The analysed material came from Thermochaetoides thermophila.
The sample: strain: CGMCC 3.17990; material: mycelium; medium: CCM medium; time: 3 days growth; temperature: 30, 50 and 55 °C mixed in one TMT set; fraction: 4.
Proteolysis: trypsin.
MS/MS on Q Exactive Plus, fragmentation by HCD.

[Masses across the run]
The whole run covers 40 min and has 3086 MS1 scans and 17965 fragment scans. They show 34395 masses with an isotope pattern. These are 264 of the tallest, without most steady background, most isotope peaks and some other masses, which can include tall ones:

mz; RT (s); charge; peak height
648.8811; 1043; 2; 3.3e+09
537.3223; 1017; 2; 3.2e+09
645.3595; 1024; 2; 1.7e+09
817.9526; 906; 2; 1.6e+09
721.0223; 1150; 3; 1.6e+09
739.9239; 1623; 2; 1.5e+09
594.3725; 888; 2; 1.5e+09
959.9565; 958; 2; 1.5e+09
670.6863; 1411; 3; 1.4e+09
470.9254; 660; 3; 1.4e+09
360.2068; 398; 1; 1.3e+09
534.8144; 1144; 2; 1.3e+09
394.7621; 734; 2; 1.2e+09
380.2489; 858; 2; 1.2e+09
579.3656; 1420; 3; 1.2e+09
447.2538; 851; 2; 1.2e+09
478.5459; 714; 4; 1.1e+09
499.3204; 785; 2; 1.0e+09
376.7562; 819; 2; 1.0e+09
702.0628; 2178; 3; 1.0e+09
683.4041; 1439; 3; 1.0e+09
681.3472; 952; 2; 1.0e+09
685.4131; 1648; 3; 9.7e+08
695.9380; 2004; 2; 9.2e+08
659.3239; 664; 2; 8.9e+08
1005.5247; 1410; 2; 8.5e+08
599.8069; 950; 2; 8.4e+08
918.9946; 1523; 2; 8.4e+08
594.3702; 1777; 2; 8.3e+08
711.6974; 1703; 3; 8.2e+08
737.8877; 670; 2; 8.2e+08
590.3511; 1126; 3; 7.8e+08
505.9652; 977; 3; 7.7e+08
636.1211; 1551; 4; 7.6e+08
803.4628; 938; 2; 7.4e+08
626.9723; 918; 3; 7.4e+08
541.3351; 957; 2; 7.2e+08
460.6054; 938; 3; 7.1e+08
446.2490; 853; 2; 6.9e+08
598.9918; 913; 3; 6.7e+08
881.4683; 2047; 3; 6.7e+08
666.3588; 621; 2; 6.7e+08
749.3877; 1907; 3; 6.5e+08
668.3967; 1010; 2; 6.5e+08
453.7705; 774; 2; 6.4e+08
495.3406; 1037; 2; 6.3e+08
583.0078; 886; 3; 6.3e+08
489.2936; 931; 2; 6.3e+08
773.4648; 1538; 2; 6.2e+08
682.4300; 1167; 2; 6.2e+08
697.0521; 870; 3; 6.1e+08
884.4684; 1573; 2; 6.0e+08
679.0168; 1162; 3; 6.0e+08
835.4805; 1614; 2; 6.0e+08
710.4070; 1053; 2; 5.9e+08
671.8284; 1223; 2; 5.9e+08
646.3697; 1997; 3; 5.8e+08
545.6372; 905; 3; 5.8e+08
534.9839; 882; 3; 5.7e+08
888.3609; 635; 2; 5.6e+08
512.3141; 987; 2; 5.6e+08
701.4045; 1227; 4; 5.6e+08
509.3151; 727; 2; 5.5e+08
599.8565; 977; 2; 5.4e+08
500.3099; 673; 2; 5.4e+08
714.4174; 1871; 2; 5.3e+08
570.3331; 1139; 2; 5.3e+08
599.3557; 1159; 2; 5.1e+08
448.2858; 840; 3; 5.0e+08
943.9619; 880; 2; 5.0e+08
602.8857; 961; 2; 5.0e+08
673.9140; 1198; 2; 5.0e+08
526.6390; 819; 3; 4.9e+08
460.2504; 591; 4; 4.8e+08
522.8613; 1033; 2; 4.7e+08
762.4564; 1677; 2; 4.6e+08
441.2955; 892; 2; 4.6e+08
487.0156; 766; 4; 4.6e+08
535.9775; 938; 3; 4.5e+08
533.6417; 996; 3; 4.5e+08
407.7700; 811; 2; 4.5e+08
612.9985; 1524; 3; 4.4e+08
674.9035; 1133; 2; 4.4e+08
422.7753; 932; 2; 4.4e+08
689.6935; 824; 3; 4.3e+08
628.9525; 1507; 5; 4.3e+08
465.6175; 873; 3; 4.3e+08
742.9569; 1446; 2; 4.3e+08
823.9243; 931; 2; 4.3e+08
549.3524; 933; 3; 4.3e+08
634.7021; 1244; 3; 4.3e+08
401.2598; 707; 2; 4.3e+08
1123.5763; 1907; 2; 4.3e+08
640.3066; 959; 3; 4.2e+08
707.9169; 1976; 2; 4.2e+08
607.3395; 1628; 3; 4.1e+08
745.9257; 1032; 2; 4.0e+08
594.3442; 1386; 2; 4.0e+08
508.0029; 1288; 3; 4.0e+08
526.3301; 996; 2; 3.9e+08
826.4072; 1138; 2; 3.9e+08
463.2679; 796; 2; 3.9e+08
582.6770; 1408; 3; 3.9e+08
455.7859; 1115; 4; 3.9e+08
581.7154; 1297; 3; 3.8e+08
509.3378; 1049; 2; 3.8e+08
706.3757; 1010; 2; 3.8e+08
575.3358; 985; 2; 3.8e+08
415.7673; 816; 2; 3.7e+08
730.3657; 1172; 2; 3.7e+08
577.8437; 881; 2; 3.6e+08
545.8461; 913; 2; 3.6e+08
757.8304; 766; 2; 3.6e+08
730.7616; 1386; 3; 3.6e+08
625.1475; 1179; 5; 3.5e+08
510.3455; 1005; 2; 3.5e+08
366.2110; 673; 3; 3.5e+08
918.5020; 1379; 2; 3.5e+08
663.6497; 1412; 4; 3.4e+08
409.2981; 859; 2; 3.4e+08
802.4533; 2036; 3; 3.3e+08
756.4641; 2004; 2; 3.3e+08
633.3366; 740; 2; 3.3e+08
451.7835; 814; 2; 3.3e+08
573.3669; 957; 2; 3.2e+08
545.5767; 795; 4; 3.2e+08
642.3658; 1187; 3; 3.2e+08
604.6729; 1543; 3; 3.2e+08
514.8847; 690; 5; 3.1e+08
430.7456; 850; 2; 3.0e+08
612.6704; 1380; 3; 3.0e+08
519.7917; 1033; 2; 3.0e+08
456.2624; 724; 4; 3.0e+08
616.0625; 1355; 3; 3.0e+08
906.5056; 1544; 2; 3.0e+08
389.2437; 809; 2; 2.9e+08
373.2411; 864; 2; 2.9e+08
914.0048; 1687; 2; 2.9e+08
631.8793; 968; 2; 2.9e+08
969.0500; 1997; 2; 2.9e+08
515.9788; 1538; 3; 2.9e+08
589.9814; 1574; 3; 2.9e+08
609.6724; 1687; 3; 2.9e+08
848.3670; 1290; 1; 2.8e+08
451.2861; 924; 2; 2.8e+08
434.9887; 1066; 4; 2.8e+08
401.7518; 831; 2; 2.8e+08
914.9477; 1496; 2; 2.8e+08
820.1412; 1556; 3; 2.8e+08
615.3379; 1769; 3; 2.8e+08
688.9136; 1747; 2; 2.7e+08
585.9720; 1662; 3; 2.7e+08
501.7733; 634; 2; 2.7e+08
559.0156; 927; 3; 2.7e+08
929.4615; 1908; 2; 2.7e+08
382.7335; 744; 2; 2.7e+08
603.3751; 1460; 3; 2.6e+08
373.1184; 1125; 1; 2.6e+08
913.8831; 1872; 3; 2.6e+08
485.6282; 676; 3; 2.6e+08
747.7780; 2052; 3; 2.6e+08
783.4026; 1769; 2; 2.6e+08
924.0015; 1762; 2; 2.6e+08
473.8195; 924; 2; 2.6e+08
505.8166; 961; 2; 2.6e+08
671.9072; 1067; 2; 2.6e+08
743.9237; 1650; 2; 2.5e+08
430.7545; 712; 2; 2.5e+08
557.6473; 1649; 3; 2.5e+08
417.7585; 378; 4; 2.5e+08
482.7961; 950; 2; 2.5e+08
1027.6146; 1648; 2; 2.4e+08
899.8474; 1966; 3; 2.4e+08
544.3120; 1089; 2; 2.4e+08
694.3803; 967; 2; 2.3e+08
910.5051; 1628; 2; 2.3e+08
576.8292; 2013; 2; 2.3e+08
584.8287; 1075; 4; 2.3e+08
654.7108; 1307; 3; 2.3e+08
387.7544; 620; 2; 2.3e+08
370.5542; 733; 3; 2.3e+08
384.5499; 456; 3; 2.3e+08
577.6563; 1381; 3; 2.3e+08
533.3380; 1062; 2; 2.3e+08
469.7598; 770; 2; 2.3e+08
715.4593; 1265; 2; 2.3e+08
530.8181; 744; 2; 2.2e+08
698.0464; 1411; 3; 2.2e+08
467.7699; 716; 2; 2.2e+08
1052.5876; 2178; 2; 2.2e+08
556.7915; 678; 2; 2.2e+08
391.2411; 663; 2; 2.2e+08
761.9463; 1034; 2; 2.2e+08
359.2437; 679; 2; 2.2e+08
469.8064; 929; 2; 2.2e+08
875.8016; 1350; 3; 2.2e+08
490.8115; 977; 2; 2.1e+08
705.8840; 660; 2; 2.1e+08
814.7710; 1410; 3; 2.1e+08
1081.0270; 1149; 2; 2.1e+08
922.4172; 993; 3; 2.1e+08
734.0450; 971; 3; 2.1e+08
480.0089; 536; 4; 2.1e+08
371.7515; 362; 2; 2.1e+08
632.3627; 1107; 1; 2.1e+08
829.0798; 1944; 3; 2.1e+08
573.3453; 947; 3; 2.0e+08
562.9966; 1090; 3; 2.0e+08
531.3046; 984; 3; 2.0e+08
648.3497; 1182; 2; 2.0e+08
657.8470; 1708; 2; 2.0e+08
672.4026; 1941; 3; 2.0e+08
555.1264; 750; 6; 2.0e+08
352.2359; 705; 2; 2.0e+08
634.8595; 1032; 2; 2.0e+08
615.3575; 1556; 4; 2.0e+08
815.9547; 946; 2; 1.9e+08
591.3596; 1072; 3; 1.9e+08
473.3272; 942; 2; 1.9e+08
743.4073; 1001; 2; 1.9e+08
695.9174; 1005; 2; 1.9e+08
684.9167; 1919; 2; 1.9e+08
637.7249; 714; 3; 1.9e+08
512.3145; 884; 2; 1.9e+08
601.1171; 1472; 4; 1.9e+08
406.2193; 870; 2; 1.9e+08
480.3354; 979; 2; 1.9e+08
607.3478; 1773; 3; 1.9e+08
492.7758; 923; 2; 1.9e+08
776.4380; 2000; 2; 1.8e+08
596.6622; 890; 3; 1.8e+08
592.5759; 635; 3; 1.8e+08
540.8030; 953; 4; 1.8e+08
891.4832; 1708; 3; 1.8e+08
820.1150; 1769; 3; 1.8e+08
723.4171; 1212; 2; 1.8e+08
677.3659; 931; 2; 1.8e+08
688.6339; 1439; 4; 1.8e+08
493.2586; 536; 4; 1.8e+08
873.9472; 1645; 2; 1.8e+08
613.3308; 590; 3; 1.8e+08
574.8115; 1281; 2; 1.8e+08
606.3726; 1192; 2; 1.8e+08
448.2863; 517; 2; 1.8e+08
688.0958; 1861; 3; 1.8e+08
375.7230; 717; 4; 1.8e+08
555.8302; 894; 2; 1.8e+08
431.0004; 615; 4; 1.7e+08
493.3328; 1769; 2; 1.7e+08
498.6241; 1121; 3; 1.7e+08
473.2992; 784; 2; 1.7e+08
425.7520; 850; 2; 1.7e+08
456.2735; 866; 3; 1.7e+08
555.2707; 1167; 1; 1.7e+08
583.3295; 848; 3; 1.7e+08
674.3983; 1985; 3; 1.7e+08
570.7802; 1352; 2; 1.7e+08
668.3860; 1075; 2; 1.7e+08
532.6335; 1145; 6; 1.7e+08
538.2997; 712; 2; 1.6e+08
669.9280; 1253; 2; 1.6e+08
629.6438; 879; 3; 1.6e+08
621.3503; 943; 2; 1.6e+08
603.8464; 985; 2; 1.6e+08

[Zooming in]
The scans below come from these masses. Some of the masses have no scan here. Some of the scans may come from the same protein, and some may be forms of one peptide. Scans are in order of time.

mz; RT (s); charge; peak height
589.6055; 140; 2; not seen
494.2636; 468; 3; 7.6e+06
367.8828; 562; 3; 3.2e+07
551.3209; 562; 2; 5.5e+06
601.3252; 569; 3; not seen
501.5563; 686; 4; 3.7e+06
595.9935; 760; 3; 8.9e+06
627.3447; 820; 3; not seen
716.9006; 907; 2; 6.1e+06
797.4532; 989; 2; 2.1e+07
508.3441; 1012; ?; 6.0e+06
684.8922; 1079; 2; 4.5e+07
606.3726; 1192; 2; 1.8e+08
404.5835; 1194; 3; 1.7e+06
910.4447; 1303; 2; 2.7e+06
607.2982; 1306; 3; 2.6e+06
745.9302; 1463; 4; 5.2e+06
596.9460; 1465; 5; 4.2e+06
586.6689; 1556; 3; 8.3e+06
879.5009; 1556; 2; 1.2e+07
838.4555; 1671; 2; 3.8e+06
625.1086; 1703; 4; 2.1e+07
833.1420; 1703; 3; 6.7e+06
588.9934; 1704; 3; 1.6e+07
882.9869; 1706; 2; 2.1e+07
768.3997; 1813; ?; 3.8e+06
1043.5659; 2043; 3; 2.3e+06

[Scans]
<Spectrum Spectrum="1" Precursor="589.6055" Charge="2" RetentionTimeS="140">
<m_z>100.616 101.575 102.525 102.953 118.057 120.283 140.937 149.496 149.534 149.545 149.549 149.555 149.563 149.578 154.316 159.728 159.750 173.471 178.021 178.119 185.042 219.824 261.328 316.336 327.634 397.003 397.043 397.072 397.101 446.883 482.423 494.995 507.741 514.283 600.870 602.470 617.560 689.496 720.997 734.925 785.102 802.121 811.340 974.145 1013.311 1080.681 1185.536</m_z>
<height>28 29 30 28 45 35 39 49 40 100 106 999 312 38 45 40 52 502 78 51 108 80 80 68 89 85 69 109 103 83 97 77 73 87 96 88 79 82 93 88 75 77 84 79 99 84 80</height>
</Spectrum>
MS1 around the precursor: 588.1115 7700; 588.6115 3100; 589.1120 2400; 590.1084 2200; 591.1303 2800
Rank 1: no peptide assigned

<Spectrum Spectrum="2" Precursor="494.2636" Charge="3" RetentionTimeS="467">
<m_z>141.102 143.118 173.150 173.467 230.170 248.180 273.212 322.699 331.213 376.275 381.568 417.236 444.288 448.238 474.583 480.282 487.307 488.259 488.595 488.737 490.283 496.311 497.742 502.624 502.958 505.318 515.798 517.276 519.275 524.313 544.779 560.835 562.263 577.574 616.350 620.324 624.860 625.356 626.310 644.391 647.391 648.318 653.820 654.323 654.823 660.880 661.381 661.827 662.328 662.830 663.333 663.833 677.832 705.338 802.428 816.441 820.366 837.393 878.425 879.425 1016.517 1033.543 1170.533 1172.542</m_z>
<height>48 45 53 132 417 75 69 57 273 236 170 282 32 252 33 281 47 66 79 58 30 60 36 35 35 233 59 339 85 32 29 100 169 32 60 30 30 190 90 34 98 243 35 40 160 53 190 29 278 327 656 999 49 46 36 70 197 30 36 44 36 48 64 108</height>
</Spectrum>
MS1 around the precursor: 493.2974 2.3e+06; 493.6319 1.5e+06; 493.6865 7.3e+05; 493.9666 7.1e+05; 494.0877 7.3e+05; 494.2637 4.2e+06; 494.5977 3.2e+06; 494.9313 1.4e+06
Rank 1: [TMT6plex]-W[Dioxidation]AEGDREK[TMT6plex] (prob. 0.90)
Source protein: amidase (CTHT_0059210, G0SD75, Chaetomium thermophilum)
Peaks accounted for: {"230.170": "tag ion", "322.699": "y3-NH3 2+", "331.213": "y3 2+", "376.275": "y1", "417.236": "y5 2+", "448.238": "b1", "487.307": "y2-H2O", "488.259": "precursor-H2O 3+", "488.595": "precursor-H2O 3+ isotope", "488.737": "b6 2+", "505.318": "y2", "517.276": "y7 2+", "519.275": "b2", "620.324": "a3", "644.391": "y3-NH3", "648.318": "b3", "705.338": "b4", "816.441": "y5-NH3", "820.366": "b5", "1016.517": "y7-NH3", "1033.543": "y7"}

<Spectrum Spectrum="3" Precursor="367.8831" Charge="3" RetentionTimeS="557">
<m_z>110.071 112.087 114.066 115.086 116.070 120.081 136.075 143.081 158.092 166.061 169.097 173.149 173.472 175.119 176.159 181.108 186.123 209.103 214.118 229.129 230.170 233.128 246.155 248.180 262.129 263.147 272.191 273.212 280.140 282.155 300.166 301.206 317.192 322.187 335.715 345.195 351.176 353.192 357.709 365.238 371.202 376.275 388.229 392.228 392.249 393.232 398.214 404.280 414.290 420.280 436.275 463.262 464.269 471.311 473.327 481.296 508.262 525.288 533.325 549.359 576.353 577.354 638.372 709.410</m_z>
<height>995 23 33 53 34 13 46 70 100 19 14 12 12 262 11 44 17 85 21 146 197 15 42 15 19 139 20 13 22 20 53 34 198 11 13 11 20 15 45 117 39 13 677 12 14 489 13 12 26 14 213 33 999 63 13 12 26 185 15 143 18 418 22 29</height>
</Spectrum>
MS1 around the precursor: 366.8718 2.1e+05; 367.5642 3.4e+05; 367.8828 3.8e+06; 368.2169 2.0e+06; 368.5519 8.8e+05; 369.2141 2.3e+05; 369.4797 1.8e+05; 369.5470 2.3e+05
Rank 1: [TMT6plex]-YAIHAAAR (prob. 0.99)
Source protein: Putative proteasome regulatory protein (CTHT_0008900, G0S065, Chaetomium thermophilum)
Peaks accounted for: {"110.071": "imm H", "112.087": "imm R-NH3", "115.086": "AA-CO internal", "136.075": "imm Y", "143.081": "AA internal", "158.092": "y1-NH3", "175.119": "y1", "181.108": "HA-CO internal", "209.103": "HA internal", "214.118": "AAA internal", "229.129": "y2-NH3", "230.170": "tag ion", "246.155": "y2", "263.147": "y5 2+", "280.140": "HAA internal", "300.166": "y3-NH3", "317.192": "y3", "322.187": "AIH internal", "351.176": "HAAA internal", "357.709": "b4 2+", "365.238": "a1", "371.202": "y4-NH3", "388.229": "y4", "393.232": "b1", "436.275": "a2", "464.269": "b2", "508.262": "y5-NH3", "525.288": "y5", "549.359": "a3", "577.354": "b3", "638.372": "y6", "709.410": "y7"}

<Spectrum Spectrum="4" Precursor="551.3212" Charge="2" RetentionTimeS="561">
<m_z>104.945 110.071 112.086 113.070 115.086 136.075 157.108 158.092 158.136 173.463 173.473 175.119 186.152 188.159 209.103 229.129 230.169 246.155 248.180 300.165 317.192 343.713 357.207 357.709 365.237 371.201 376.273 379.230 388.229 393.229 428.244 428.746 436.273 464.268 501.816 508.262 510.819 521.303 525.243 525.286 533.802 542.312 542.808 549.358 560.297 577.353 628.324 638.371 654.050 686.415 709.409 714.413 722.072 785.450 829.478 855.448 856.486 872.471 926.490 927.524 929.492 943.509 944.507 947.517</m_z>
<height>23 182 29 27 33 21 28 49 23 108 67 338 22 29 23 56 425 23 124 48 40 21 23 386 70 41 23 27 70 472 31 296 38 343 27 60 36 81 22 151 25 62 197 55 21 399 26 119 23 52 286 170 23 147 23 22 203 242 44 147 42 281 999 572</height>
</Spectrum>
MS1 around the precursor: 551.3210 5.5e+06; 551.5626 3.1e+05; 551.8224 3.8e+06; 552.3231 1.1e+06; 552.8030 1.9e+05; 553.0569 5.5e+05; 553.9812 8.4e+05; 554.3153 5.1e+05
The same neutral mass as scan 3, at another charge and at about the same time. Recurring here: that scan's b4 2+, y1, y2, y3, y4, y5, y6 and y7.
Rank 1: [TMT6plex]-YAIHAAAR (prob. 0.99)
Source protein: Putative proteasome regulatory protein (CTHT_0008900, G0S065, Chaetomium thermophilum)
Peaks accounted for: {"110.071": "imm H", "112.086": "imm R-NH3", "136.075": "imm Y", "157.108": "y1-H2O", "158.092": "y1-NH3", "175.119": "y1", "209.103": "HA internal", "229.129": "y2-NH3", "230.169": "tag ion", "246.155": "y2", "300.165": "y3-NH3", "317.192": "y3", "357.709": "b4 2+", "365.237": "a1", "371.201": "y4-NH3", "388.229": "y4", "393.229": "b1", "428.746": "b6 2+", "436.273": "a2", "464.268": "b2", "508.262": "y5-NH3", "525.286": "y5", "542.312": "precursor-H2O 2+", "542.808": "precursor-NH3 2+", "549.358": "a3", "577.353": "b3", "638.371": "y6", "686.415": "a4", "709.409": "y7", "714.413": "b4", "785.450": "b5", "856.486": "b6", "927.524": "b7"}

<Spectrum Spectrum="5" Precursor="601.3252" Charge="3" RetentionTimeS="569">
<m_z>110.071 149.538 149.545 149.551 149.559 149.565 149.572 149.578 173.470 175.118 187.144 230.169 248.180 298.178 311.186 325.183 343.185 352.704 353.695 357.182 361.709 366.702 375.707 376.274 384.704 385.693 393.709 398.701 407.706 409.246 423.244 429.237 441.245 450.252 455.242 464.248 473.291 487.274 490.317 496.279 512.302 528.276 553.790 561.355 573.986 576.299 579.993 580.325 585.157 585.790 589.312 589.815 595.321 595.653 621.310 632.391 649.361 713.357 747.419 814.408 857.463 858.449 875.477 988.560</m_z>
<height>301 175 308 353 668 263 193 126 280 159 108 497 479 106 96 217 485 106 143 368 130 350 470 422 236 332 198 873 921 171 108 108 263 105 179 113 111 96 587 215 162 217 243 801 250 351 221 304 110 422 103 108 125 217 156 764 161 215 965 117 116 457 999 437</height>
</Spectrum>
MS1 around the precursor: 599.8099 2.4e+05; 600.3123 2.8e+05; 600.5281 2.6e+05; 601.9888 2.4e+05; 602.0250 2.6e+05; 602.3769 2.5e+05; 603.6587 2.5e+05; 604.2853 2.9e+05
Rank 1: [TMT6plex]-AQM[Oxidation]HTIQDAANK[TMT6plex] (prob. 0.99)
Source protein: Oxidoreductase-like protein (CTHT_0032080, G0S4Y2, Chaetomium thermophilum)
Peaks accounted for: {"110.071": "imm H", "230.169": "tag ion", "357.182": "b4 2+", "376.274": "y1", "398.701": "b5-H2O 2+", "407.706": "b5 2+", "429.237": "y6-H2O 2+", "455.242": "b6-H2O 2+", "464.248": "b6 2+", "473.291": "y2-NH3", "490.317": "y2", "512.302": "b3-CH4SO", "528.276": "b7 2+", "561.355": "y3", "576.299": "b3", "579.993": "precursor-CH4SO 3+", "580.325": "precursor-CH4SO 3+ isotope", "585.790": "b8 2+", "595.321": "precursor-H2O 3+", "595.653": "precursor-NH3 3+", "621.310": "b9 2+", "632.391": "y4", "649.361": "b4-CH4SO", "713.357": "b4", "747.419": "y5", "814.408": "b5", "857.463": "y6-H2O", "858.449": "y6-NH3", "875.477": "y6", "988.560": "y7"}

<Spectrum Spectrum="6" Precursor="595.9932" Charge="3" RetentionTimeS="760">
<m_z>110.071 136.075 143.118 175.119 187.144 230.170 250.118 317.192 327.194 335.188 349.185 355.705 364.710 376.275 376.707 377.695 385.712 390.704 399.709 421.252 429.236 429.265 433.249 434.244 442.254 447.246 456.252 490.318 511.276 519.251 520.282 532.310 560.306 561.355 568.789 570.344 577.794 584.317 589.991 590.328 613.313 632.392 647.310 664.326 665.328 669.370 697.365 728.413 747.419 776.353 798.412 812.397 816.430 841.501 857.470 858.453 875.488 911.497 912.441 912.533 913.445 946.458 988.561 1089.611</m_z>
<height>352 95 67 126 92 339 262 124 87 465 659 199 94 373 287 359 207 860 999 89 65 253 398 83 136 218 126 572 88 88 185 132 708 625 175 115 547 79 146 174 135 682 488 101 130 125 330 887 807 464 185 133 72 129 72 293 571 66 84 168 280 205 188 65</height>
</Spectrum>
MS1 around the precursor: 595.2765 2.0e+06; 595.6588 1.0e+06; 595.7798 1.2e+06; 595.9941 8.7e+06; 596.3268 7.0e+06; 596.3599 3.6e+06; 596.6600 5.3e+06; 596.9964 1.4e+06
Against scan 5, this peptide measures about 16.00 Da lighter. Shared peaks include scan 5's y1, y2, y3, y4, y5 and y7. Shifted by that mass, divided by the ion's charge: scan 5's b3 to 560.306, b4 to 697.365, b4 2+ to 349.185, b5 to 798.412, b5 2+ to 399.709.
Rank 1: [TMT6plex]-AQMHTIQDAANK[TMT6plex] (prob. 0.99)
Source protein: Oxidoreductase-like protein (CTHT_0032080, G0S4Y2, Chaetomium thermophilum)
Peaks accounted for: {"110.071": "imm H", "230.170": "tag ion", "349.185": "b4 2+", "376.275": "y1", "390.704": "b5-H2O 2+", "399.709": "b5 2+", "429.236": "y6-H2O 2+", "429.265": "b2", "447.246": "b6-H2O 2+", "456.252": "b6 2+", "490.318": "y2", "511.276": "b7-H2O 2+", "520.282": "b7 2+", "532.310": "a3", "560.306": "b3", "561.355": "y3", "568.789": "b8-H2O 2+", "577.794": "b8 2+", "589.991": "precursor-H2O 3+", "590.328": "precursor-H2O 3+ isotope", "613.313": "b9 2+", "632.392": "y4", "669.370": "a4", "697.365": "b4", "747.419": "y5", "798.412": "b5", "857.470": "y6-H2O", "858.453": "y6-NH3", "911.497": "b6", "988.561": "y7", "1089.611": "y8"}

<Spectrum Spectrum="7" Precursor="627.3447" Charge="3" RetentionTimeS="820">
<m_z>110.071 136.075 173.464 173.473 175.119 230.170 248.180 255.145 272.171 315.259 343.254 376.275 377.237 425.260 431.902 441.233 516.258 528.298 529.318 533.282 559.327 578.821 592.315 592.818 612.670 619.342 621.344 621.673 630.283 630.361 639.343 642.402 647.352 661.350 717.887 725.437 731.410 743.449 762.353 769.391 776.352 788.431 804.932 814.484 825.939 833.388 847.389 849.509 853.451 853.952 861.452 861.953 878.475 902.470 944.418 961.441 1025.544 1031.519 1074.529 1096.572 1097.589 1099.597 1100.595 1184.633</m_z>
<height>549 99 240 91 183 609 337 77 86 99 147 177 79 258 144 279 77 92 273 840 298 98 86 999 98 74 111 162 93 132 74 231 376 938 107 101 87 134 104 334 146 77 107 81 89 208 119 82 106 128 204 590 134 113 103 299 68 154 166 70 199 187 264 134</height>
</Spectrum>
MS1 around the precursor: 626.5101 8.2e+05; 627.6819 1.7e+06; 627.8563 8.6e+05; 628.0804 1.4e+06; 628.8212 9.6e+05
Rank 1: [TMT6plex]-ITDATGNEYGK[TMT6plex]PR (prob. 0.99)
Source protein: GOLD domain-containing protein (CTHT_0051870, G0SDI1, Chaetomium thermophilum)
Peaks accounted for: {"136.075": "imm Y", "175.119": "y1", "230.170": "tag ion", "255.145": "y2-NH3", "272.171": "y2", "315.259": "a1", "343.254": "b1", "425.260": "y5 2+", "559.327": "b3", "621.344": "precursor-H2O 3+", "621.673": "precursor-NH3 3+", "630.361": "b4", "661.350": "y10 2+", "731.410": "b5", "769.391": "y12 2+", "788.431": "b6", "804.932": "b11 2+", "849.509": "y5", "853.451": "b12 2+", "853.952": "b12 2+ isotope", "902.470": "b7", "1031.519": "b8"}

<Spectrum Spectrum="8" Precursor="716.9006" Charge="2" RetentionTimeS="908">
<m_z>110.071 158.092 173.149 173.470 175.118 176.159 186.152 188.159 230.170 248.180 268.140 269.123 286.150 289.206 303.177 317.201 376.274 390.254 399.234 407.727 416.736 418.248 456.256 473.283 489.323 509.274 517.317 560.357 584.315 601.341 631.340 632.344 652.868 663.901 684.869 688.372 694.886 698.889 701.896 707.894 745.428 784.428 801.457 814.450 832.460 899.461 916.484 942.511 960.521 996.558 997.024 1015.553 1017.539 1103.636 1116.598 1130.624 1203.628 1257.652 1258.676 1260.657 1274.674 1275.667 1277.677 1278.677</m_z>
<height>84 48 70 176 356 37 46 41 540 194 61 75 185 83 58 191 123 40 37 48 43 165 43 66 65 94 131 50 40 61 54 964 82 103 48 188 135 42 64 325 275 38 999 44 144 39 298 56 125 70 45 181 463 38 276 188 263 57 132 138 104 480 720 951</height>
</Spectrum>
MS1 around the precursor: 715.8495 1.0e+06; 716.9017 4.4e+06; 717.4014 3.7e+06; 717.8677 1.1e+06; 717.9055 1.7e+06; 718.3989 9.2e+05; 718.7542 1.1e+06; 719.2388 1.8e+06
Rank 1: [TMT6plex]-STVDISQGIQR (prob. 0.99)
Source protein: 60S ribosomal export protein NMD3 (NMD3, G0S488, Chaetomium thermophilum)
Peaks accounted for: {"158.092": "y1-NH3", "175.118": "y1", "230.170": "tag ion", "286.150": "y2-NH3", "289.206": "a1", "303.177": "y2", "317.201": "b1", "390.254": "a2", "399.234": "y3-NH3", "418.248": "b2", "456.256": "y4-NH3", "473.283": "y4", "489.323": "a3", "517.317": "b3", "584.315": "y5-NH3", "601.341": "y5", "632.344": "b4", "688.372": "y6", "707.894": "precursor-H2O 2+", "745.428": "b5", "784.428": "y7-NH3", "801.457": "y7", "814.450": "b6-H2O", "832.460": "b6", "899.461": "y8-NH3", "916.484": "y8", "942.511": "b7-H2O", "960.521": "b7", "1015.553": "y9", "1017.539": "b8", "1116.598": "y10", "1130.624": "b9", "1258.676": "b10"}

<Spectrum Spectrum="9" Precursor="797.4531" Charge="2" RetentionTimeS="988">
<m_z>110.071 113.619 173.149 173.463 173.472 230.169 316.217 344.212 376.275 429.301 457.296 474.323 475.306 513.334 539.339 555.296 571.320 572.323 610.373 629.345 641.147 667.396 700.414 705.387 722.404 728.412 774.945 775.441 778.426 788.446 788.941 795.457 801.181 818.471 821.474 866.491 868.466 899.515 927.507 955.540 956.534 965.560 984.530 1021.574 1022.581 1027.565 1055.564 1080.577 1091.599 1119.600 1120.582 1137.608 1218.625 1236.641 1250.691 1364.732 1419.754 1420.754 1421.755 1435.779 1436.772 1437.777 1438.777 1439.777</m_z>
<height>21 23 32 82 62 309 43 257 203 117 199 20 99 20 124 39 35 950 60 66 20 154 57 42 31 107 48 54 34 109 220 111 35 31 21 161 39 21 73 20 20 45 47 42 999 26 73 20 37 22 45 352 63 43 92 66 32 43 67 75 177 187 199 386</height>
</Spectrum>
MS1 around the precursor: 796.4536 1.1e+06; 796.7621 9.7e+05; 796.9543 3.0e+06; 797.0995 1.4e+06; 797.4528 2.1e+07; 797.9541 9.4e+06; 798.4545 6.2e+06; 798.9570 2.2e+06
Rank 1: [TMT6plex]-NLN[Deamidated]GVAQGAYK[TMT6plex] (prob. 0.99)
Source protein: amidase (CTHT_0059210, G0SD75, Chaetomium thermophilum)
Peaks accounted for: {"230.169": "tag ion", "316.217": "a1", "344.212": "b1", "376.275": "y1", "429.301": "a2", "457.296": "b2", "539.339": "y2", "555.296": "b3-NH3", "572.323": "b3", "610.373": "y3", "629.345": "b4", "667.396": "y4", "700.414": "a5", "728.412": "b5", "778.426": "y5-NH3", "788.446": "precursor-H2O 2+", "788.941": "precursor-NH3 2+", "795.457": "y5", "866.491": "y6", "899.515": "a7", "927.507": "b7", "956.534": "a8", "965.560": "y7", "984.530": "b8", "1022.581": "y8", "1027.565": "a9", "1055.564": "b9", "1120.582": "y9-NH3", "1137.608": "y9", "1218.625": "b10", "1250.691": "y10"}

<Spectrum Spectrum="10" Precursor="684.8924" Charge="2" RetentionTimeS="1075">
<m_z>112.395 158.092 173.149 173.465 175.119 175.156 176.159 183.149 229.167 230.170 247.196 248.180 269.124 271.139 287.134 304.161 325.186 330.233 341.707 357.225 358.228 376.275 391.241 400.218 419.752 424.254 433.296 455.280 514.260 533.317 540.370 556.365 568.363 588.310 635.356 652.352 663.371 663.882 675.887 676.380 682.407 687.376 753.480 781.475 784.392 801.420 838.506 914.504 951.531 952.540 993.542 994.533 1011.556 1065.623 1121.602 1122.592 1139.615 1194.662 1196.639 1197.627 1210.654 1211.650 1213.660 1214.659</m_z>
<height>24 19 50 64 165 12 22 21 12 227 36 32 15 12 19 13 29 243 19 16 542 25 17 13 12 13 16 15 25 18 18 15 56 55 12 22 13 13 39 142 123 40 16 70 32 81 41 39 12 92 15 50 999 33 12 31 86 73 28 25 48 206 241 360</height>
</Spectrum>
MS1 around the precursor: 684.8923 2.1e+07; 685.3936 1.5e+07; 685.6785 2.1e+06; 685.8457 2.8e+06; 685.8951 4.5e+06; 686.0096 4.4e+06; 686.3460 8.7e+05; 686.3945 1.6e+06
Rank 1: [TMT6plex]-QPINVGNLER (prob. 0.99)
Source protein: Aminoglycoside phosphotransferase domain-containing protein (CTHT_0003060, G0RZI3, Chaetomium thermophilum)
Peaks accounted for: {"158.092": "y1-NH3", "175.119": "y1", "230.170": "tag ion", "271.139": "NVG internal", "287.134": "y2-NH3", "304.161": "y2", "325.186": "PIN internal", "330.233": "a1", "358.228": "b1", "400.218": "y3-NH3", "424.254": "PINV internal", "455.280": "b2", "514.260": "y4-NH3", "540.370": "a3", "568.363": "b3", "588.310": "y5", "675.887": "precursor-H2O 2+", "676.380": "precursor-NH3 2+", "682.407": "b4", "687.376": "y6", "753.480": "a5", "781.475": "b5", "784.392": "y7-NH3", "801.420": "y7", "914.504": "y8", "952.540": "b7", "993.542": "y9-H2O", "994.533": "y9-NH3", "1011.556": "y9", "1065.623": "b8", "1194.662": "b9"}

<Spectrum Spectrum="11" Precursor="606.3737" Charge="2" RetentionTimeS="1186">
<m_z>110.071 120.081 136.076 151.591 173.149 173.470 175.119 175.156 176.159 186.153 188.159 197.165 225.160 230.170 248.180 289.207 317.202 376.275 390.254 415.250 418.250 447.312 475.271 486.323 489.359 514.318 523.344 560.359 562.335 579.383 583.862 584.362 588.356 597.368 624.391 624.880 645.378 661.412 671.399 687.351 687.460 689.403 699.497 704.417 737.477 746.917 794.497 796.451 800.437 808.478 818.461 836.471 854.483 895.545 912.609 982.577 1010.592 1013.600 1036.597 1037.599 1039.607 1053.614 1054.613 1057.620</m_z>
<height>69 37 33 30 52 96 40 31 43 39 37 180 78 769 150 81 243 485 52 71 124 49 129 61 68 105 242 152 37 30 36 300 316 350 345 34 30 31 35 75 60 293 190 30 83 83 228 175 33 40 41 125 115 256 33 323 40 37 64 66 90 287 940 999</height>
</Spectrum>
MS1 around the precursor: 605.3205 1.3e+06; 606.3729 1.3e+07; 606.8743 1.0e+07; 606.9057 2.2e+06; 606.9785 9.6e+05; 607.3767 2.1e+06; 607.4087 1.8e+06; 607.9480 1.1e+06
Rank 1: [TMT6plex]-STGLTFK[TMT6plex] (prob. 0.99)
Source protein: DUF1748-domain-containing protein (CTHT_0017870, G0S2N5, Chaetomium thermophilum)
Peaks accounted for: {"120.081": "imm F", "230.170": "tag ion", "289.207": "a1", "317.202": "b1", "376.275": "y1", "390.254": "a2", "418.250": "b2", "475.271": "b3", "523.344": "y2", "560.359": "a4", "588.356": "b4", "597.368": "precursor-H2O 2+", "624.391": "y3", "661.412": "a5", "671.399": "b5-H2O", "689.403": "b5", "737.477": "y4", "794.497": "y5", "808.478": "a6", "818.461": "b6-H2O", "836.471": "b6", "895.545": "y6"}

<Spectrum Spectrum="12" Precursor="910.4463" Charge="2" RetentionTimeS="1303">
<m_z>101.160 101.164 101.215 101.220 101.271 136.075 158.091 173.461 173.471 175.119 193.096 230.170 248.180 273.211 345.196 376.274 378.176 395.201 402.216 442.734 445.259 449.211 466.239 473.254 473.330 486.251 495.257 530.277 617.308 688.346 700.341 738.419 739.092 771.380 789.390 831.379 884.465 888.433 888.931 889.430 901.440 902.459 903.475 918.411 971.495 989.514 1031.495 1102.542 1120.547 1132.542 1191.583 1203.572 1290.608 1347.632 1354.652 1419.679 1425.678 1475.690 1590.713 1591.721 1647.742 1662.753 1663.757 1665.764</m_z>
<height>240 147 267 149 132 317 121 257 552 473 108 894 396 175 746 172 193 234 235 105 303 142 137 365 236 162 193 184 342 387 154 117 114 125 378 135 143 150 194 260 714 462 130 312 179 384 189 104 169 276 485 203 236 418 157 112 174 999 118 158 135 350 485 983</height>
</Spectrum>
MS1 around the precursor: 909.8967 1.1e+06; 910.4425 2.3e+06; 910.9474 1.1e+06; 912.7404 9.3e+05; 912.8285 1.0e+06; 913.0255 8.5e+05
Rank 1: [TMT6plex]-DGAGSATLSMAYAGYR (prob. 0.99)
Source protein: Malate dehydrogenase (CTHT_0070260, G0SHJ7, Chaetomium thermophilum)
Peaks accounted for: {"136.075": "imm Y", "158.091": "y1-NH3", "175.119": "y1", "230.170": "tag ion", "345.196": "b1", "378.176": "y3-NH3", "395.201": "y3", "402.216": "b2", "445.259": "a3", "449.211": "y4-NH3", "466.239": "y4", "473.254": "b3", "530.277": "b4", "617.308": "b5", "688.346": "b6", "700.341": "y6", "771.380": "b7-H2O", "789.390": "b7", "831.379": "y7", "884.465": "b8-H2O", "901.440": "precursor-H2O 2+", "918.411": "y8", "971.495": "b9-H2O", "989.514": "b9", "1031.495": "y9", "1102.542": "b10-H2O", "1120.547": "b10", "1132.542": "y10", "1191.583": "b11", "1203.572": "y11", "1290.608": "y12", "1347.632": "y13", "1354.652": "b12", "1425.678": "b13", "1475.690": "y15"}

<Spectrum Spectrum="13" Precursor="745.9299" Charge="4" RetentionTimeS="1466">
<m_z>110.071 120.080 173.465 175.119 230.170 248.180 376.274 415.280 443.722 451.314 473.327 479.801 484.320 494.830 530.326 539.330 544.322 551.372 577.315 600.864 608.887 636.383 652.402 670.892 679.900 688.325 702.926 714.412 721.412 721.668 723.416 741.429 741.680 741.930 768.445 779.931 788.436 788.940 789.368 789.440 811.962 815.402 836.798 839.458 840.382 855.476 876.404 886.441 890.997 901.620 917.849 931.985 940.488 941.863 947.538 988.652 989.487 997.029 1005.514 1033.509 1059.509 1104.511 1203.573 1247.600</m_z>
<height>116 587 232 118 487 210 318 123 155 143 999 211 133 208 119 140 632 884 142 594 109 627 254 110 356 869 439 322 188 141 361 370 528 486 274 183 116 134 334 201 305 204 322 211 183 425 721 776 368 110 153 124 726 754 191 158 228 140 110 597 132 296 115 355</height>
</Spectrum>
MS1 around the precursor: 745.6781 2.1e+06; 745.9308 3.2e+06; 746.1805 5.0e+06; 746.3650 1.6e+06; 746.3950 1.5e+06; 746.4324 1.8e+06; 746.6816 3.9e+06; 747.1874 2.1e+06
Rank 1: [TMT6plex]-IK[TMT6plex]EEELASSMTSDLSAK[TMT6plex]PK[TMT6plex] (prob. 0.99)
Source protein: Phosphoglycerate mutase-like protein (CTHT_0035340, G0S6R6, Chaetomium thermophilum)
Peaks accounted for: {"230.170": "tag ion", "376.274": "y1", "415.280": "b3 2+", "451.314": "y4 2+", "473.327": "y2", "479.801": "b4 2+", "494.830": "y5 2+", "544.322": "b5 2+", "551.372": "y6 2+", "600.864": "b6 2+", "608.887": "y7 2+", "636.383": "b7 2+", "652.402": "y8 2+", "670.892": "b8-H2O 2+", "679.900": "b8 2+", "702.926": "y9 2+", "714.412": "b9-H2O 2+", "723.416": "b9 2+", "741.429": "precursor-H2O 4+", "741.680": "precursor-NH3 4+", "741.930": "precursor-NH3 4+ isotope", "768.445": "y10 2+", "779.931": "b10-H2O 2+", "788.940": "b10 2+", "789.440": "b10 2+ isotope", "811.962": "y11 2+", "836.798": "b17 3+", "839.458": "b11 2+", "855.476": "y12 2+", "890.997": "y13 2+", "901.620": "y4", "940.488": "b13 2+", "947.538": "y14 2+", "988.652": "y5", "997.029": "b14 2+"}

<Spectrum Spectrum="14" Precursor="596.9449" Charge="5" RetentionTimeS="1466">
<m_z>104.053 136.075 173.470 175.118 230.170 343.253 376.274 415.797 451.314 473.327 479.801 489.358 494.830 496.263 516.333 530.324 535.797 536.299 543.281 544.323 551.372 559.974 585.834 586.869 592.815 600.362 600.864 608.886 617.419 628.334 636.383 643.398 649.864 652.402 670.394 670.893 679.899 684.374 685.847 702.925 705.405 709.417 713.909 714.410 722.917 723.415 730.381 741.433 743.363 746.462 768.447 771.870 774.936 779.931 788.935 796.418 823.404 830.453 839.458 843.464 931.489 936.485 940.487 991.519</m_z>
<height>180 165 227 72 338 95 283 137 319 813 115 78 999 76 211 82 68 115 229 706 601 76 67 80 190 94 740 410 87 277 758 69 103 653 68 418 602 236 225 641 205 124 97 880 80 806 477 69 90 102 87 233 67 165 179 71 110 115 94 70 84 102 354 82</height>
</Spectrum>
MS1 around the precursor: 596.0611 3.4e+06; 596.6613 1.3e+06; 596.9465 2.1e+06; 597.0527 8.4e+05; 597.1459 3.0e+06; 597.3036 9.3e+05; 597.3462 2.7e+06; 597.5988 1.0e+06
Same neutral mass as scan 13, at another charge and at about the same time. Shared peaks include that scan's y2, y4 2+, y5 2+, y6 2+, y7 2+, y8 2+, y9 2+ and y10 2+.
Rank 1: [TMT6plex]-IK[TMT6plex]EEELASSMTSDLSAK[TMT6plex]PK[TMT6plex] (prob. 0.99)
Source protein: Phosphoglycerate mutase-like protein (CTHT_0035340, G0S6R6, Chaetomium thermophilum)
Peaks accounted for: {"104.053": "imm M", "230.170": "tag ion", "343.253": "b1", "376.274": "y1", "415.797": "y3 2+", "451.314": "y4 2+", "473.327": "y2", "479.801": "b4 2+", "494.830": "y5 2+", "516.333": "SAK[TMT6plex] internal", "544.323": "b5 2+", "551.372": "y6 2+", "600.864": "b6 2+", "608.886": "y7 2+", "636.383": "b7 2+", "643.398": "y8-H2O 2+", "652.402": "y8 2+", "670.893": "b8-H2O 2+", "679.899": "b8 2+", "702.925": "y9 2+", "714.410": "b9-H2O 2+", "723.415": "b9 2+", "768.447": "y10 2+", "779.931": "b10-H2O 2+", "788.935": "b10 2+", "830.453": "b11-H2O 2+", "839.458": "b11 2+", "931.489": "b13-H2O 2+", "940.487": "b13 2+"}

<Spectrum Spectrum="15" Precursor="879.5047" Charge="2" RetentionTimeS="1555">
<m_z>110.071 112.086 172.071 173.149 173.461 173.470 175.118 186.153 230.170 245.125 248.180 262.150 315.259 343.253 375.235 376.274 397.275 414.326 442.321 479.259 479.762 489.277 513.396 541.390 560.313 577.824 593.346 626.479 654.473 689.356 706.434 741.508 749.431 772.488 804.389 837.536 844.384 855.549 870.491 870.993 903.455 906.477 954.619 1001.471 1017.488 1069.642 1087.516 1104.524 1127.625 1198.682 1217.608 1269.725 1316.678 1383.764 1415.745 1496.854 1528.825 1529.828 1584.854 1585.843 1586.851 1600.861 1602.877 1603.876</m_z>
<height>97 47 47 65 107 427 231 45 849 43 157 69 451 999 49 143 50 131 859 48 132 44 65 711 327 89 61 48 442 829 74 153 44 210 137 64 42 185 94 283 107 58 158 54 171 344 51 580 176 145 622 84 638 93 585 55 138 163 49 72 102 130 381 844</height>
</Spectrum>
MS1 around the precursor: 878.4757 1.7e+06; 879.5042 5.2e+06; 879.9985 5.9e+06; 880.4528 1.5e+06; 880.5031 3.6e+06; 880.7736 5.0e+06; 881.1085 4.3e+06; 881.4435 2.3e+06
Rank 1: [TMT6plex]-LVVLSNVDEANISR (prob. 0.90)
Source protein: Uncharacterized protein (CTHT_0073750, G0SHX9, Chaetomium thermophilum)
Peaks accounted for: {"112.086": "imm R-NH3", "175.118": "y1", "230.170": "tag ion", "245.125": "y2-NH3", "262.150": "y2", "315.259": "a1", "343.253": "b1", "375.235": "y3", "414.326": "a2", "442.321": "b2", "489.277": "y4", "513.396": "a3", "541.390": "b3", "560.313": "y5", "626.479": "a4", "654.473": "b4", "689.356": "y6", "741.508": "b5", "804.389": "y7", "837.536": "b6-H2O", "855.549": "b6", "870.491": "precursor-H2O 2+", "870.993": "precursor-NH3 2+", "903.455": "y8", "954.619": "b7", "1017.488": "y9", "1069.642": "b8", "1104.524": "y10", "1198.682": "b9", "1217.608": "y11", "1269.725": "b10", "1316.678": "y12", "1383.764": "b11", "1415.745": "y13", "1496.854": "b12"}

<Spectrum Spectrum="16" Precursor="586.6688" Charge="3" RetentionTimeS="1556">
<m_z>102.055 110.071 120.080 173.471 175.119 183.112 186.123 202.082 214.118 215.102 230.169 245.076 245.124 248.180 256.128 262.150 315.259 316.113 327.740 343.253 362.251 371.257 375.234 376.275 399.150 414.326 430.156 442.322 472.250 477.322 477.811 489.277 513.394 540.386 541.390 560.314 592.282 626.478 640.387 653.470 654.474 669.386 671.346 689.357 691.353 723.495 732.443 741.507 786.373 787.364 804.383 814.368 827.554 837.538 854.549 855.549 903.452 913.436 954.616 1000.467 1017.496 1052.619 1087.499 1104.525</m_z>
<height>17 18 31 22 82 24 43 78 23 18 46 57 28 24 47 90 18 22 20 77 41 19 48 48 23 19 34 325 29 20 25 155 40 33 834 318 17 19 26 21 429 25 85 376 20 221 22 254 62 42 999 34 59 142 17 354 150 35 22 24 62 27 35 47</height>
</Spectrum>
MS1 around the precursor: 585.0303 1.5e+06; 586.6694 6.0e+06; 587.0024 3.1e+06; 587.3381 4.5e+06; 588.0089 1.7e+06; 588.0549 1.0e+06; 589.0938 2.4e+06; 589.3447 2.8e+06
The same neutral mass as scan 15, in a different charge state and at about the same time. Shared peaks include scan 15's y3, y4, y5, y6, y7, y8, y9 and y10.
Rank 1: [TMT6plex]-LVVLSNVDEANISR (prob. 0.99)
Source protein: Uncharacterized protein (CTHT_0073750, G0SHX9, Chaetomium thermophilum)
Peaks accounted for: {"102.055": "imm E", "175.119": "y1", "186.123": "NV-CO internal", "202.082": "SN internal", "214.118": "NV internal", "215.102": "VD internal", "230.169": "tag ion", "245.076": "DE internal", "245.124": "y2-NH3", "262.150": "y2", "315.259": "a1", "316.113": "DEA internal", "343.253": "b1", "375.234": "y3", "414.326": "a2", "430.156": "DEAN internal", "442.322": "b2", "472.250": "y4-NH3", "489.277": "y4", "513.394": "a3", "541.390": "b3", "560.314": "y5", "626.478": "a4", "654.474": "b4", "671.346": "y6-H2O", "689.357": "y6", "723.495": "b5-H2O", "741.507": "b5", "786.373": "y7-H2O", "787.364": "y7-NH3", "804.383": "y7", "827.554": "a6", "837.538": "b6-H2O", "855.549": "b6", "903.452": "y8", "954.616": "b7", "1000.467": "y9-NH3", "1017.496": "y9", "1052.619": "b8-NH3", "1087.499": "y10-NH3", "1104.525": "y10"}

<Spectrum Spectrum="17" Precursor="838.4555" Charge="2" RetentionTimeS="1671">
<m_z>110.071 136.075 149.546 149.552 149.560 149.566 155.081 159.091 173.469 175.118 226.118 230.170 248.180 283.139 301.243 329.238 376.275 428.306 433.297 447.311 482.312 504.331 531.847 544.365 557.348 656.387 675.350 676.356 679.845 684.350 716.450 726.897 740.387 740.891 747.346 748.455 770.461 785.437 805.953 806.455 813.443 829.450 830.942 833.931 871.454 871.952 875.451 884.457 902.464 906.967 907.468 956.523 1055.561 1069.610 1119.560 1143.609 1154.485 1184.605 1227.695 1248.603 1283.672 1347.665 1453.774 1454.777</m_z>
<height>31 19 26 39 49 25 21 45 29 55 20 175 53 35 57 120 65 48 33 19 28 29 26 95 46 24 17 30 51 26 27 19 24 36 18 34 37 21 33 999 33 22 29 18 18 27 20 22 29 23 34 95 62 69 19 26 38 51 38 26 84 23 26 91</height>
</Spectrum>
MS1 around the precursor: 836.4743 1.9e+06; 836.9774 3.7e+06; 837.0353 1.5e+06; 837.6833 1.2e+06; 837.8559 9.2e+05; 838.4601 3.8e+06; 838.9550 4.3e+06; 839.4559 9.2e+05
Rank 1: [TMT6plex]-VVEGGVGEIWM[Oxidation]VR (prob. 0.99)
Source protein: N-acetyltransferase domain-containing protein (CTHT_0046660, G0S9P8, Chaetomium thermophilum)
Peaks accounted for: {"159.091": "imm W", "175.118": "y1", "230.170": "tag ion", "301.243": "a1", "329.238": "b1", "428.306": "b2", "557.348": "b3", "656.387": "y5-CH4SO", "770.461": "b6", "806.455": "precursor-CH4SO 2+", "829.450": "precursor-H2O 2+", "956.523": "b8", "1055.561": "y10-CH4SO", "1069.610": "b9", "1119.560": "y10", "1184.605": "y11-CH4SO", "1248.603": "y11", "1283.672": "y12-CH4SO", "1347.665": "y12"}
Further peaks fit a co-eluting peptide: [TMT6plex]-EVEVTDLQHSIFNAPVPGQPGSVTAPAK[TMT6plex], 4+, precursor 837.46. Ions: y1 376.275, y2 447.311, y3 544.365, y5 716.450, b6 902.464, b8 1143.609

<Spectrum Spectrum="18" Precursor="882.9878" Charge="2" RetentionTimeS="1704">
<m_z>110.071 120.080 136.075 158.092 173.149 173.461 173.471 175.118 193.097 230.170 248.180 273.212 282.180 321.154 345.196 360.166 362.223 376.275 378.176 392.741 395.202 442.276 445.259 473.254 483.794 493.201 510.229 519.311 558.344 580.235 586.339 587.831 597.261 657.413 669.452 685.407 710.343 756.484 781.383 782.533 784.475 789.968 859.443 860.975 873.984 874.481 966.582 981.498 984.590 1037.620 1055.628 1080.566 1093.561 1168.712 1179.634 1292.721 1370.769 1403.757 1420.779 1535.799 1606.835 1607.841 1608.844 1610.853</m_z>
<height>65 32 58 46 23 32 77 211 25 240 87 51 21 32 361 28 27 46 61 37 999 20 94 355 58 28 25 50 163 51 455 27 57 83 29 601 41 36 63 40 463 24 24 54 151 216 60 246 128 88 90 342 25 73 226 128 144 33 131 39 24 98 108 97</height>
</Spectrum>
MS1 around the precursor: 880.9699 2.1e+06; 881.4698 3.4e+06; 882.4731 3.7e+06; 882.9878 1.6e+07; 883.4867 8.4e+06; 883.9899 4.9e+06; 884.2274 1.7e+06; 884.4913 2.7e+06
Rank 1: [TMT6plex]-DQLVVVTAISDGYR (prob. 0.99)
Source protein: GOLD domain-containing protein (CTHT_0051870, G0SDI1, Chaetomium thermophilum)
Peaks accounted for: {"136.075": "imm Y", "158.092": "y1-NH3", "175.118": "y1", "230.170": "tag ion", "321.154": "y2-NH3", "345.196": "b1", "378.176": "y3-NH3", "395.202": "y3", "445.259": "a2", "473.254": "b2", "493.201": "y4-NH3", "510.229": "y4", "558.344": "a3", "580.235": "y5-NH3", "586.339": "b3", "597.261": "y5", "657.413": "a4", "685.407": "b4", "710.343": "y6", "756.484": "a5", "781.383": "y7", "784.475": "b5", "873.984": "precursor-H2O 2+", "874.481": "precursor-NH3 2+", "966.582": "b7-H2O", "981.498": "y9", "984.590": "b7", "1037.620": "b8-H2O", "1055.628": "b8", "1080.566": "y10", "1168.712": "b9", "1179.634": "y11", "1292.721": "y12", "1370.769": "b11", "1403.757": "y13-NH3", "1420.779": "y13"}

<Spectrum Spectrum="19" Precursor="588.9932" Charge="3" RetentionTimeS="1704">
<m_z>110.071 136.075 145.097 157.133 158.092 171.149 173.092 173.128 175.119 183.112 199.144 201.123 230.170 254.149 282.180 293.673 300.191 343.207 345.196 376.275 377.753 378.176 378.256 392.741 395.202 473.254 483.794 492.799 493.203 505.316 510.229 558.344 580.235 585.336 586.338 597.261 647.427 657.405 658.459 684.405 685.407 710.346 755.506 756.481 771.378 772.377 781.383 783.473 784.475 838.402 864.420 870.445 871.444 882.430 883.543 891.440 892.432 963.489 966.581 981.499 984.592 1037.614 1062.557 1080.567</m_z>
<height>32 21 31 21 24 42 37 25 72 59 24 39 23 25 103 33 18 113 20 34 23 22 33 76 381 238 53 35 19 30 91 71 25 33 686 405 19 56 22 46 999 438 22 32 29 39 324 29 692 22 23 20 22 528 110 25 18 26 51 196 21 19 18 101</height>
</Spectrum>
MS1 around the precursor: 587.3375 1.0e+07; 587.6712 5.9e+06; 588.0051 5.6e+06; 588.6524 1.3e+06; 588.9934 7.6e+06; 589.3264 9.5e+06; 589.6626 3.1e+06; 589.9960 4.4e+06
Same neutral mass as scan 18, at another charge and at about the same time. Recurring here: that scan's y1, y3, y4, y5, y6, y7, y9 and y10.
Rank 1: [TMT6plex]-DQLVVVTAISDGYR (prob. 0.99)
Source protein: GOLD domain-containing protein (CTHT_0051870, G0SDI1, Chaetomium thermophilum)
Peaks accounted for: {"136.075": "imm Y", "145.097": "TA-CO internal", "158.092": "y1-NH3", "171.149": "VV-CO internal", "173.092": "TA internal", "173.128": "VT-CO internal", "175.119": "y1", "183.112": "VT-H2O internal", "199.144": "VV internal", "201.123": "VT internal", "230.170": "tag ion", "282.180": "VVT-H2O internal", "300.191": "VVT internal", "345.196": "b1", "378.176": "y3-NH3", "395.202": "y3", "473.254": "b2", "493.203": "y4-NH3", "510.229": "y4", "558.344": "a3", "580.235": "y5-NH3", "586.338": "b3", "597.261": "y5", "685.407": "b4", "710.346": "y6", "756.481": "a5", "781.383": "y7", "784.475": "b5", "864.420": "y8-H2O", "882.430": "y8", "883.543": "b6", "963.489": "y9-H2O", "966.581": "b7-H2O", "981.499": "y9", "984.592": "b7", "1037.614": "b8-H2O", "1062.557": "y10-H2O", "1080.567": "y10"}

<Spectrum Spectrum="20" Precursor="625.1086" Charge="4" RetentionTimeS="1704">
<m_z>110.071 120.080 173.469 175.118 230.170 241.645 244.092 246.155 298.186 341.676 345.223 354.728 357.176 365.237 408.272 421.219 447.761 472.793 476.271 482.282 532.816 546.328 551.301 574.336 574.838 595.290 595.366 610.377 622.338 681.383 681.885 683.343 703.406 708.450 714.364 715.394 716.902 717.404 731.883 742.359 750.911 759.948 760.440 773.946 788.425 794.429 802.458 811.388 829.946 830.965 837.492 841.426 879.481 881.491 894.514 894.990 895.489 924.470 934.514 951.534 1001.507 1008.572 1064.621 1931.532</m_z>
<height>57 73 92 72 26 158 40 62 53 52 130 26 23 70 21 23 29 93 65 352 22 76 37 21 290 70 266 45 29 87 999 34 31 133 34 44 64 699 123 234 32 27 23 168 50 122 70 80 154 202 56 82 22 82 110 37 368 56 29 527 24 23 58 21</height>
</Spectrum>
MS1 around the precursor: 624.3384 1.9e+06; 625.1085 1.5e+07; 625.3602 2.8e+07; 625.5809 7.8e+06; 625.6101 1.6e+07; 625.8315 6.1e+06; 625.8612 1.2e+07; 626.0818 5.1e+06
Rank 1: [TMT6plex]-VK[TMT6plex]EEFGVDALGGELLHVAR (prob. 0.99)
Source protein: Uncharacterized protein (CTHT_0073750, G0SHX9, Chaetomium thermophilum)
Peaks accounted for: {"110.071": "imm H", "120.080": "imm F", "175.118": "y1", "230.170": "tag ion", "241.645": "y4 2+", "244.092": "GGE internal", "246.155": "y2", "298.186": "y5 2+", "345.223": "y3", "354.728": "y6 2+", "357.176": "DALG internal", "408.272": "b3 2+", "447.761": "y8 2+", "472.793": "b4 2+", "476.271": "y9 2+", "482.282": "y4", "532.816": "y10 2+", "546.328": "b5 2+", "574.838": "b6 2+", "595.366": "y5", "681.885": "b8 2+", "708.450": "y6", "717.404": "b9 2+", "773.946": "b10 2+", "802.458": "b11 2+", "830.965": "b12 2+", "837.492": "y7", "894.514": "y8", "895.489": "b13 2+", "934.514": "y9-NH3", "951.534": "y9", "1008.572": "b15 2+", "1064.621": "y10"}

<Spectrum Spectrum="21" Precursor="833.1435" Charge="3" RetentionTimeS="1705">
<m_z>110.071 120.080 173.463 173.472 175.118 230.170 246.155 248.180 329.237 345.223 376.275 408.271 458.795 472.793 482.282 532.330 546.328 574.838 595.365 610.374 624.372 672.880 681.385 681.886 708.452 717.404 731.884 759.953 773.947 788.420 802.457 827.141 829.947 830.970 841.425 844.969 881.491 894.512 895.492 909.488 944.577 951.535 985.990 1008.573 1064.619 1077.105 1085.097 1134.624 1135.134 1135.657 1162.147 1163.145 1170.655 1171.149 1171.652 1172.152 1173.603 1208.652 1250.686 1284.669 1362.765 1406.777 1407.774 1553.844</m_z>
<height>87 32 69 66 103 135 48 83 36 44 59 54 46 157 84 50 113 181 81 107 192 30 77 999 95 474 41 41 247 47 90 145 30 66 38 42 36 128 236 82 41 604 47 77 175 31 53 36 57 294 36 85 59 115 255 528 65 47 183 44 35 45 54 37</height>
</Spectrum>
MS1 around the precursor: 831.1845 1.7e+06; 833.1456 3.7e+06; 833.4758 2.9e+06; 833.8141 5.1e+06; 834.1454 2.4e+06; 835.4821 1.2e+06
The same neutral mass as scan 20, in a different charge state and at about the same time. Shared peaks include scan 20's y2, y3, y4, y5, y6, y8, y9 and y10.
Rank 1: [TMT6plex]-VK[TMT6plex]EEFGVDALGGELLHVAR (prob. 0.99)
Source protein: Uncharacterized protein (CTHT_0073750, G0SHX9, Chaetomium thermophilum)
Peaks accounted for: {"110.071": "imm H", "120.080": "imm F", "175.118": "y1", "230.170": "tag ion", "246.155": "y2", "329.237": "b1", "345.223": "y3", "408.271": "b3 2+", "472.793": "b4 2+", "482.282": "y4", "546.328": "b5 2+", "574.838": "b6 2+", "595.365": "y5", "624.372": "b7 2+", "672.880": "b8-H2O 2+", "681.886": "b8 2+", "708.452": "y6", "717.404": "b9 2+", "773.947": "b10 2+", "802.457": "b11 2+", "827.141": "precursor-H2O 3+", "830.970": "b12 2+", "894.512": "y8", "895.492": "b13 2+", "944.577": "b4", "951.535": "y9", "1008.573": "b15 2+", "1064.619": "y10", "1077.105": "b16 2+", "1085.097": "y18 2+", "1135.657": "y11", "1162.147": "b18 2+", "1250.686": "y12", "1362.765": "b8", "1406.777": "y14", "1407.774": "y14 isotope", "1553.844": "y15"}

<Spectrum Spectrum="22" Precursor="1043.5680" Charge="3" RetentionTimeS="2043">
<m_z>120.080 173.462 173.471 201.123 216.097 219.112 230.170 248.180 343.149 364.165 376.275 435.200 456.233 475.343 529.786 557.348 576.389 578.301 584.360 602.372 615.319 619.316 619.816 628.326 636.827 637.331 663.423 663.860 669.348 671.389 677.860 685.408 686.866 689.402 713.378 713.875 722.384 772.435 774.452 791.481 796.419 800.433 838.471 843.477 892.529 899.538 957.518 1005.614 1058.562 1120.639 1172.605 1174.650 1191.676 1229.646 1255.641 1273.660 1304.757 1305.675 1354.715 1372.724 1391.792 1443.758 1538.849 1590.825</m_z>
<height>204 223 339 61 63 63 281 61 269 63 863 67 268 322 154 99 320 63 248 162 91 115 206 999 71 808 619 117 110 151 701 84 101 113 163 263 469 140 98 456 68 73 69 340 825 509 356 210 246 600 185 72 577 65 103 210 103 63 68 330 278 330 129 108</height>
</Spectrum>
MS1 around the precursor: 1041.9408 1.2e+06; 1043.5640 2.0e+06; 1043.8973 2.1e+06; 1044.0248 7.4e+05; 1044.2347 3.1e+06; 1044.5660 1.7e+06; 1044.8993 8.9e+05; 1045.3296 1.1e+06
Rank 1: [TMT6plex]-TGPVSTANTNTVAFFSLADLTQSTVK[TMT6plex] (prob. 0.99)
Source protein: Glucose-methanol-choline oxidoreductase N-terminal domain-containing protein (CTHT_0047270, G0S9V1, Chaetomium thermophilum)
Peaks accounted for: {"120.080": "imm F", "201.123": "TV internal", "216.097": "NT internal", "219.112": "AF internal", "230.170": "tag ion", "376.275": "y1", "475.343": "y2", "576.389": "y3", "584.360": "b4", "663.423": "y4", "671.389": "b5", "772.435": "b6", "774.452": "y5-NH3", "791.481": "y5", "843.477": "b7", "892.529": "y6", "957.518": "b8", "1005.614": "y7", "1058.562": "b9", "1120.639": "y8", "1172.605": "b10", "1174.650": "y9-NH3", "1191.676": "y9", "1229.646": "y21 2+", "1255.641": "b11-H2O", "1273.660": "b11", "1304.757": "y10", "1354.715": "b12-H2O", "1372.724": "b12", "1391.792": "y11", "1443.758": "b13", "1538.849": "y12", "1590.825": "b14"}

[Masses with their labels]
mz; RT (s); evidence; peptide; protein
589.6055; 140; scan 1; unknown; -
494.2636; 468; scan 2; [TMT6plex]-W[Dioxidation]AEGDREK[TMT6plex]; amidase (G0SD75)
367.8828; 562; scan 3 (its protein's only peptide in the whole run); [TMT6plex]-YAIHAAAR; Putative proteasome regulatory protein (G0S065) (rests on one peptide)
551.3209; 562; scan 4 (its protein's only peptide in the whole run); [TMT6plex]-YAIHAAAR; Putative proteasome regulatory protein (G0S065) (rests on one peptide)
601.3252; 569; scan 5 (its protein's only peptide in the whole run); [TMT6plex]-AQM[Oxidation]HTIQDAANK[TMT6plex]; Oxidoreductase-like protein (G0S4Y2) (rests on one peptide)
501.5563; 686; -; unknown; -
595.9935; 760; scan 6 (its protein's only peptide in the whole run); [TMT6plex]-AQMHTIQDAANK[TMT6plex]; Oxidoreductase-like protein (G0S4Y2) (rests on one peptide)
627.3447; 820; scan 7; [TMT6plex]-ITDATGNEYGK[TMT6plex]PR; GOLD domain-containing protein (G0SDI1)
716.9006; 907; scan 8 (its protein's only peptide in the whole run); [TMT6plex]-STVDISQGIQR; NMD3 (rests on one peptide)
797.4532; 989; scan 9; [TMT6plex]-NLN[Deamidated]GVAQGAYK[TMT6plex]; amidase (G0SD75)
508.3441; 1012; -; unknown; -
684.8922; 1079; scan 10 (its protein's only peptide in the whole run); [TMT6plex]-QPINVGNLER; Aminoglycoside phosphotransferase domain-containing protein (G0RZI3) (rests on one peptide)
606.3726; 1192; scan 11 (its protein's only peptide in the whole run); [TMT6plex]-STGLTFK[TMT6plex]; DUF1748-domain-containing protein (G0S2N5) (rests on one peptide)
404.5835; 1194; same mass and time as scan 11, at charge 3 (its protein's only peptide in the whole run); [TMT6plex]-STGLTFK[TMT6plex]; DUF1748-domain-containing protein (G0S2N5) (rests on one peptide)
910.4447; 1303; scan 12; [TMT6plex]-DGAGSATLSMAYAGYR; Malate dehydrogenase (G0SHJ7)
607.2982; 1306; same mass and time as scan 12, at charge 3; [TMT6plex]-DGAGSATLSMAYAGYR; Malate dehydrogenase (G0SHJ7)
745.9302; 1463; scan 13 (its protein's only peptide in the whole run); [TMT6plex]-IK[TMT6plex]EEELASSMTSDLSAK[TMT6plex]PK[TMT6plex]; Phosphoglycerate mutase-like protein (G0S6R6) (rests on one peptide)
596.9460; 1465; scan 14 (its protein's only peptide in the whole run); [TMT6plex]-IK[TMT6plex]EEELASSMTSDLSAK[TMT6plex]PK[TMT6plex]; Phosphoglycerate mutase-like protein (G0S6R6) (rests on one peptide)
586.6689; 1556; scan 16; [TMT6plex]-LVVLSNVDEANISR; Uncharacterized protein (G0SHX9)
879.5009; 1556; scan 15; [TMT6plex]-LVVLSNVDEANISR; Uncharacterized protein (G0SHX9)
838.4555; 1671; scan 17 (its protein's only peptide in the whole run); [TMT6plex]-VVEGGVGEIWM[Oxidation]VR; N-acetyltransferase domain-containing protein (G0S9P8) (rests on one peptide)
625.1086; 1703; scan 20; [TMT6plex]-VK[TMT6plex]EEFGVDALGGELLHVAR; Uncharacterized protein (G0SHX9)
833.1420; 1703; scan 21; [TMT6plex]-VK[TMT6plex]EEFGVDALGGELLHVAR; Uncharacterized protein (G0SHX9)
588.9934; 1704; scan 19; [TMT6plex]-DQLVVVTAISDGYR; GOLD domain-containing protein (G0SDI1)
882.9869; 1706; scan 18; [TMT6plex]-DQLVVVTAISDGYR; GOLD domain-containing protein (G0SDI1)
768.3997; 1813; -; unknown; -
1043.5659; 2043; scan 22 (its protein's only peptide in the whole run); [TMT6plex]-TGPVSTANTNTVAFFSLADLTQSTVK[TMT6plex]; Glucose-methanol-choline oxidoreductase N-terminal domain-containing protein (G0S9V1) (rests on one peptide)

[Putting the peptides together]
- Scans 2 and 9: 2 peptides of amidase (CTHT_0059210, G0SD75, Chaetomium thermophilum). These scans cover residues 94-101 and 500-510 of its 561 residues.
- Scans 7, 18 and 19: 2 peptides of GOLD domain-containing protein (CTHT_0051870, G0SDI1, Chaetomium thermophilum). These scans cover residues 49-62 and 72-84 of its 219 residues.
- Scans 15, 16, 20 and 21: 2 peptides of Uncharacterized protein (CTHT_0073750, G0SHX9, Chaetomium thermophilum). These scans cover residues 127-140 and 178-196 of its 266 residues.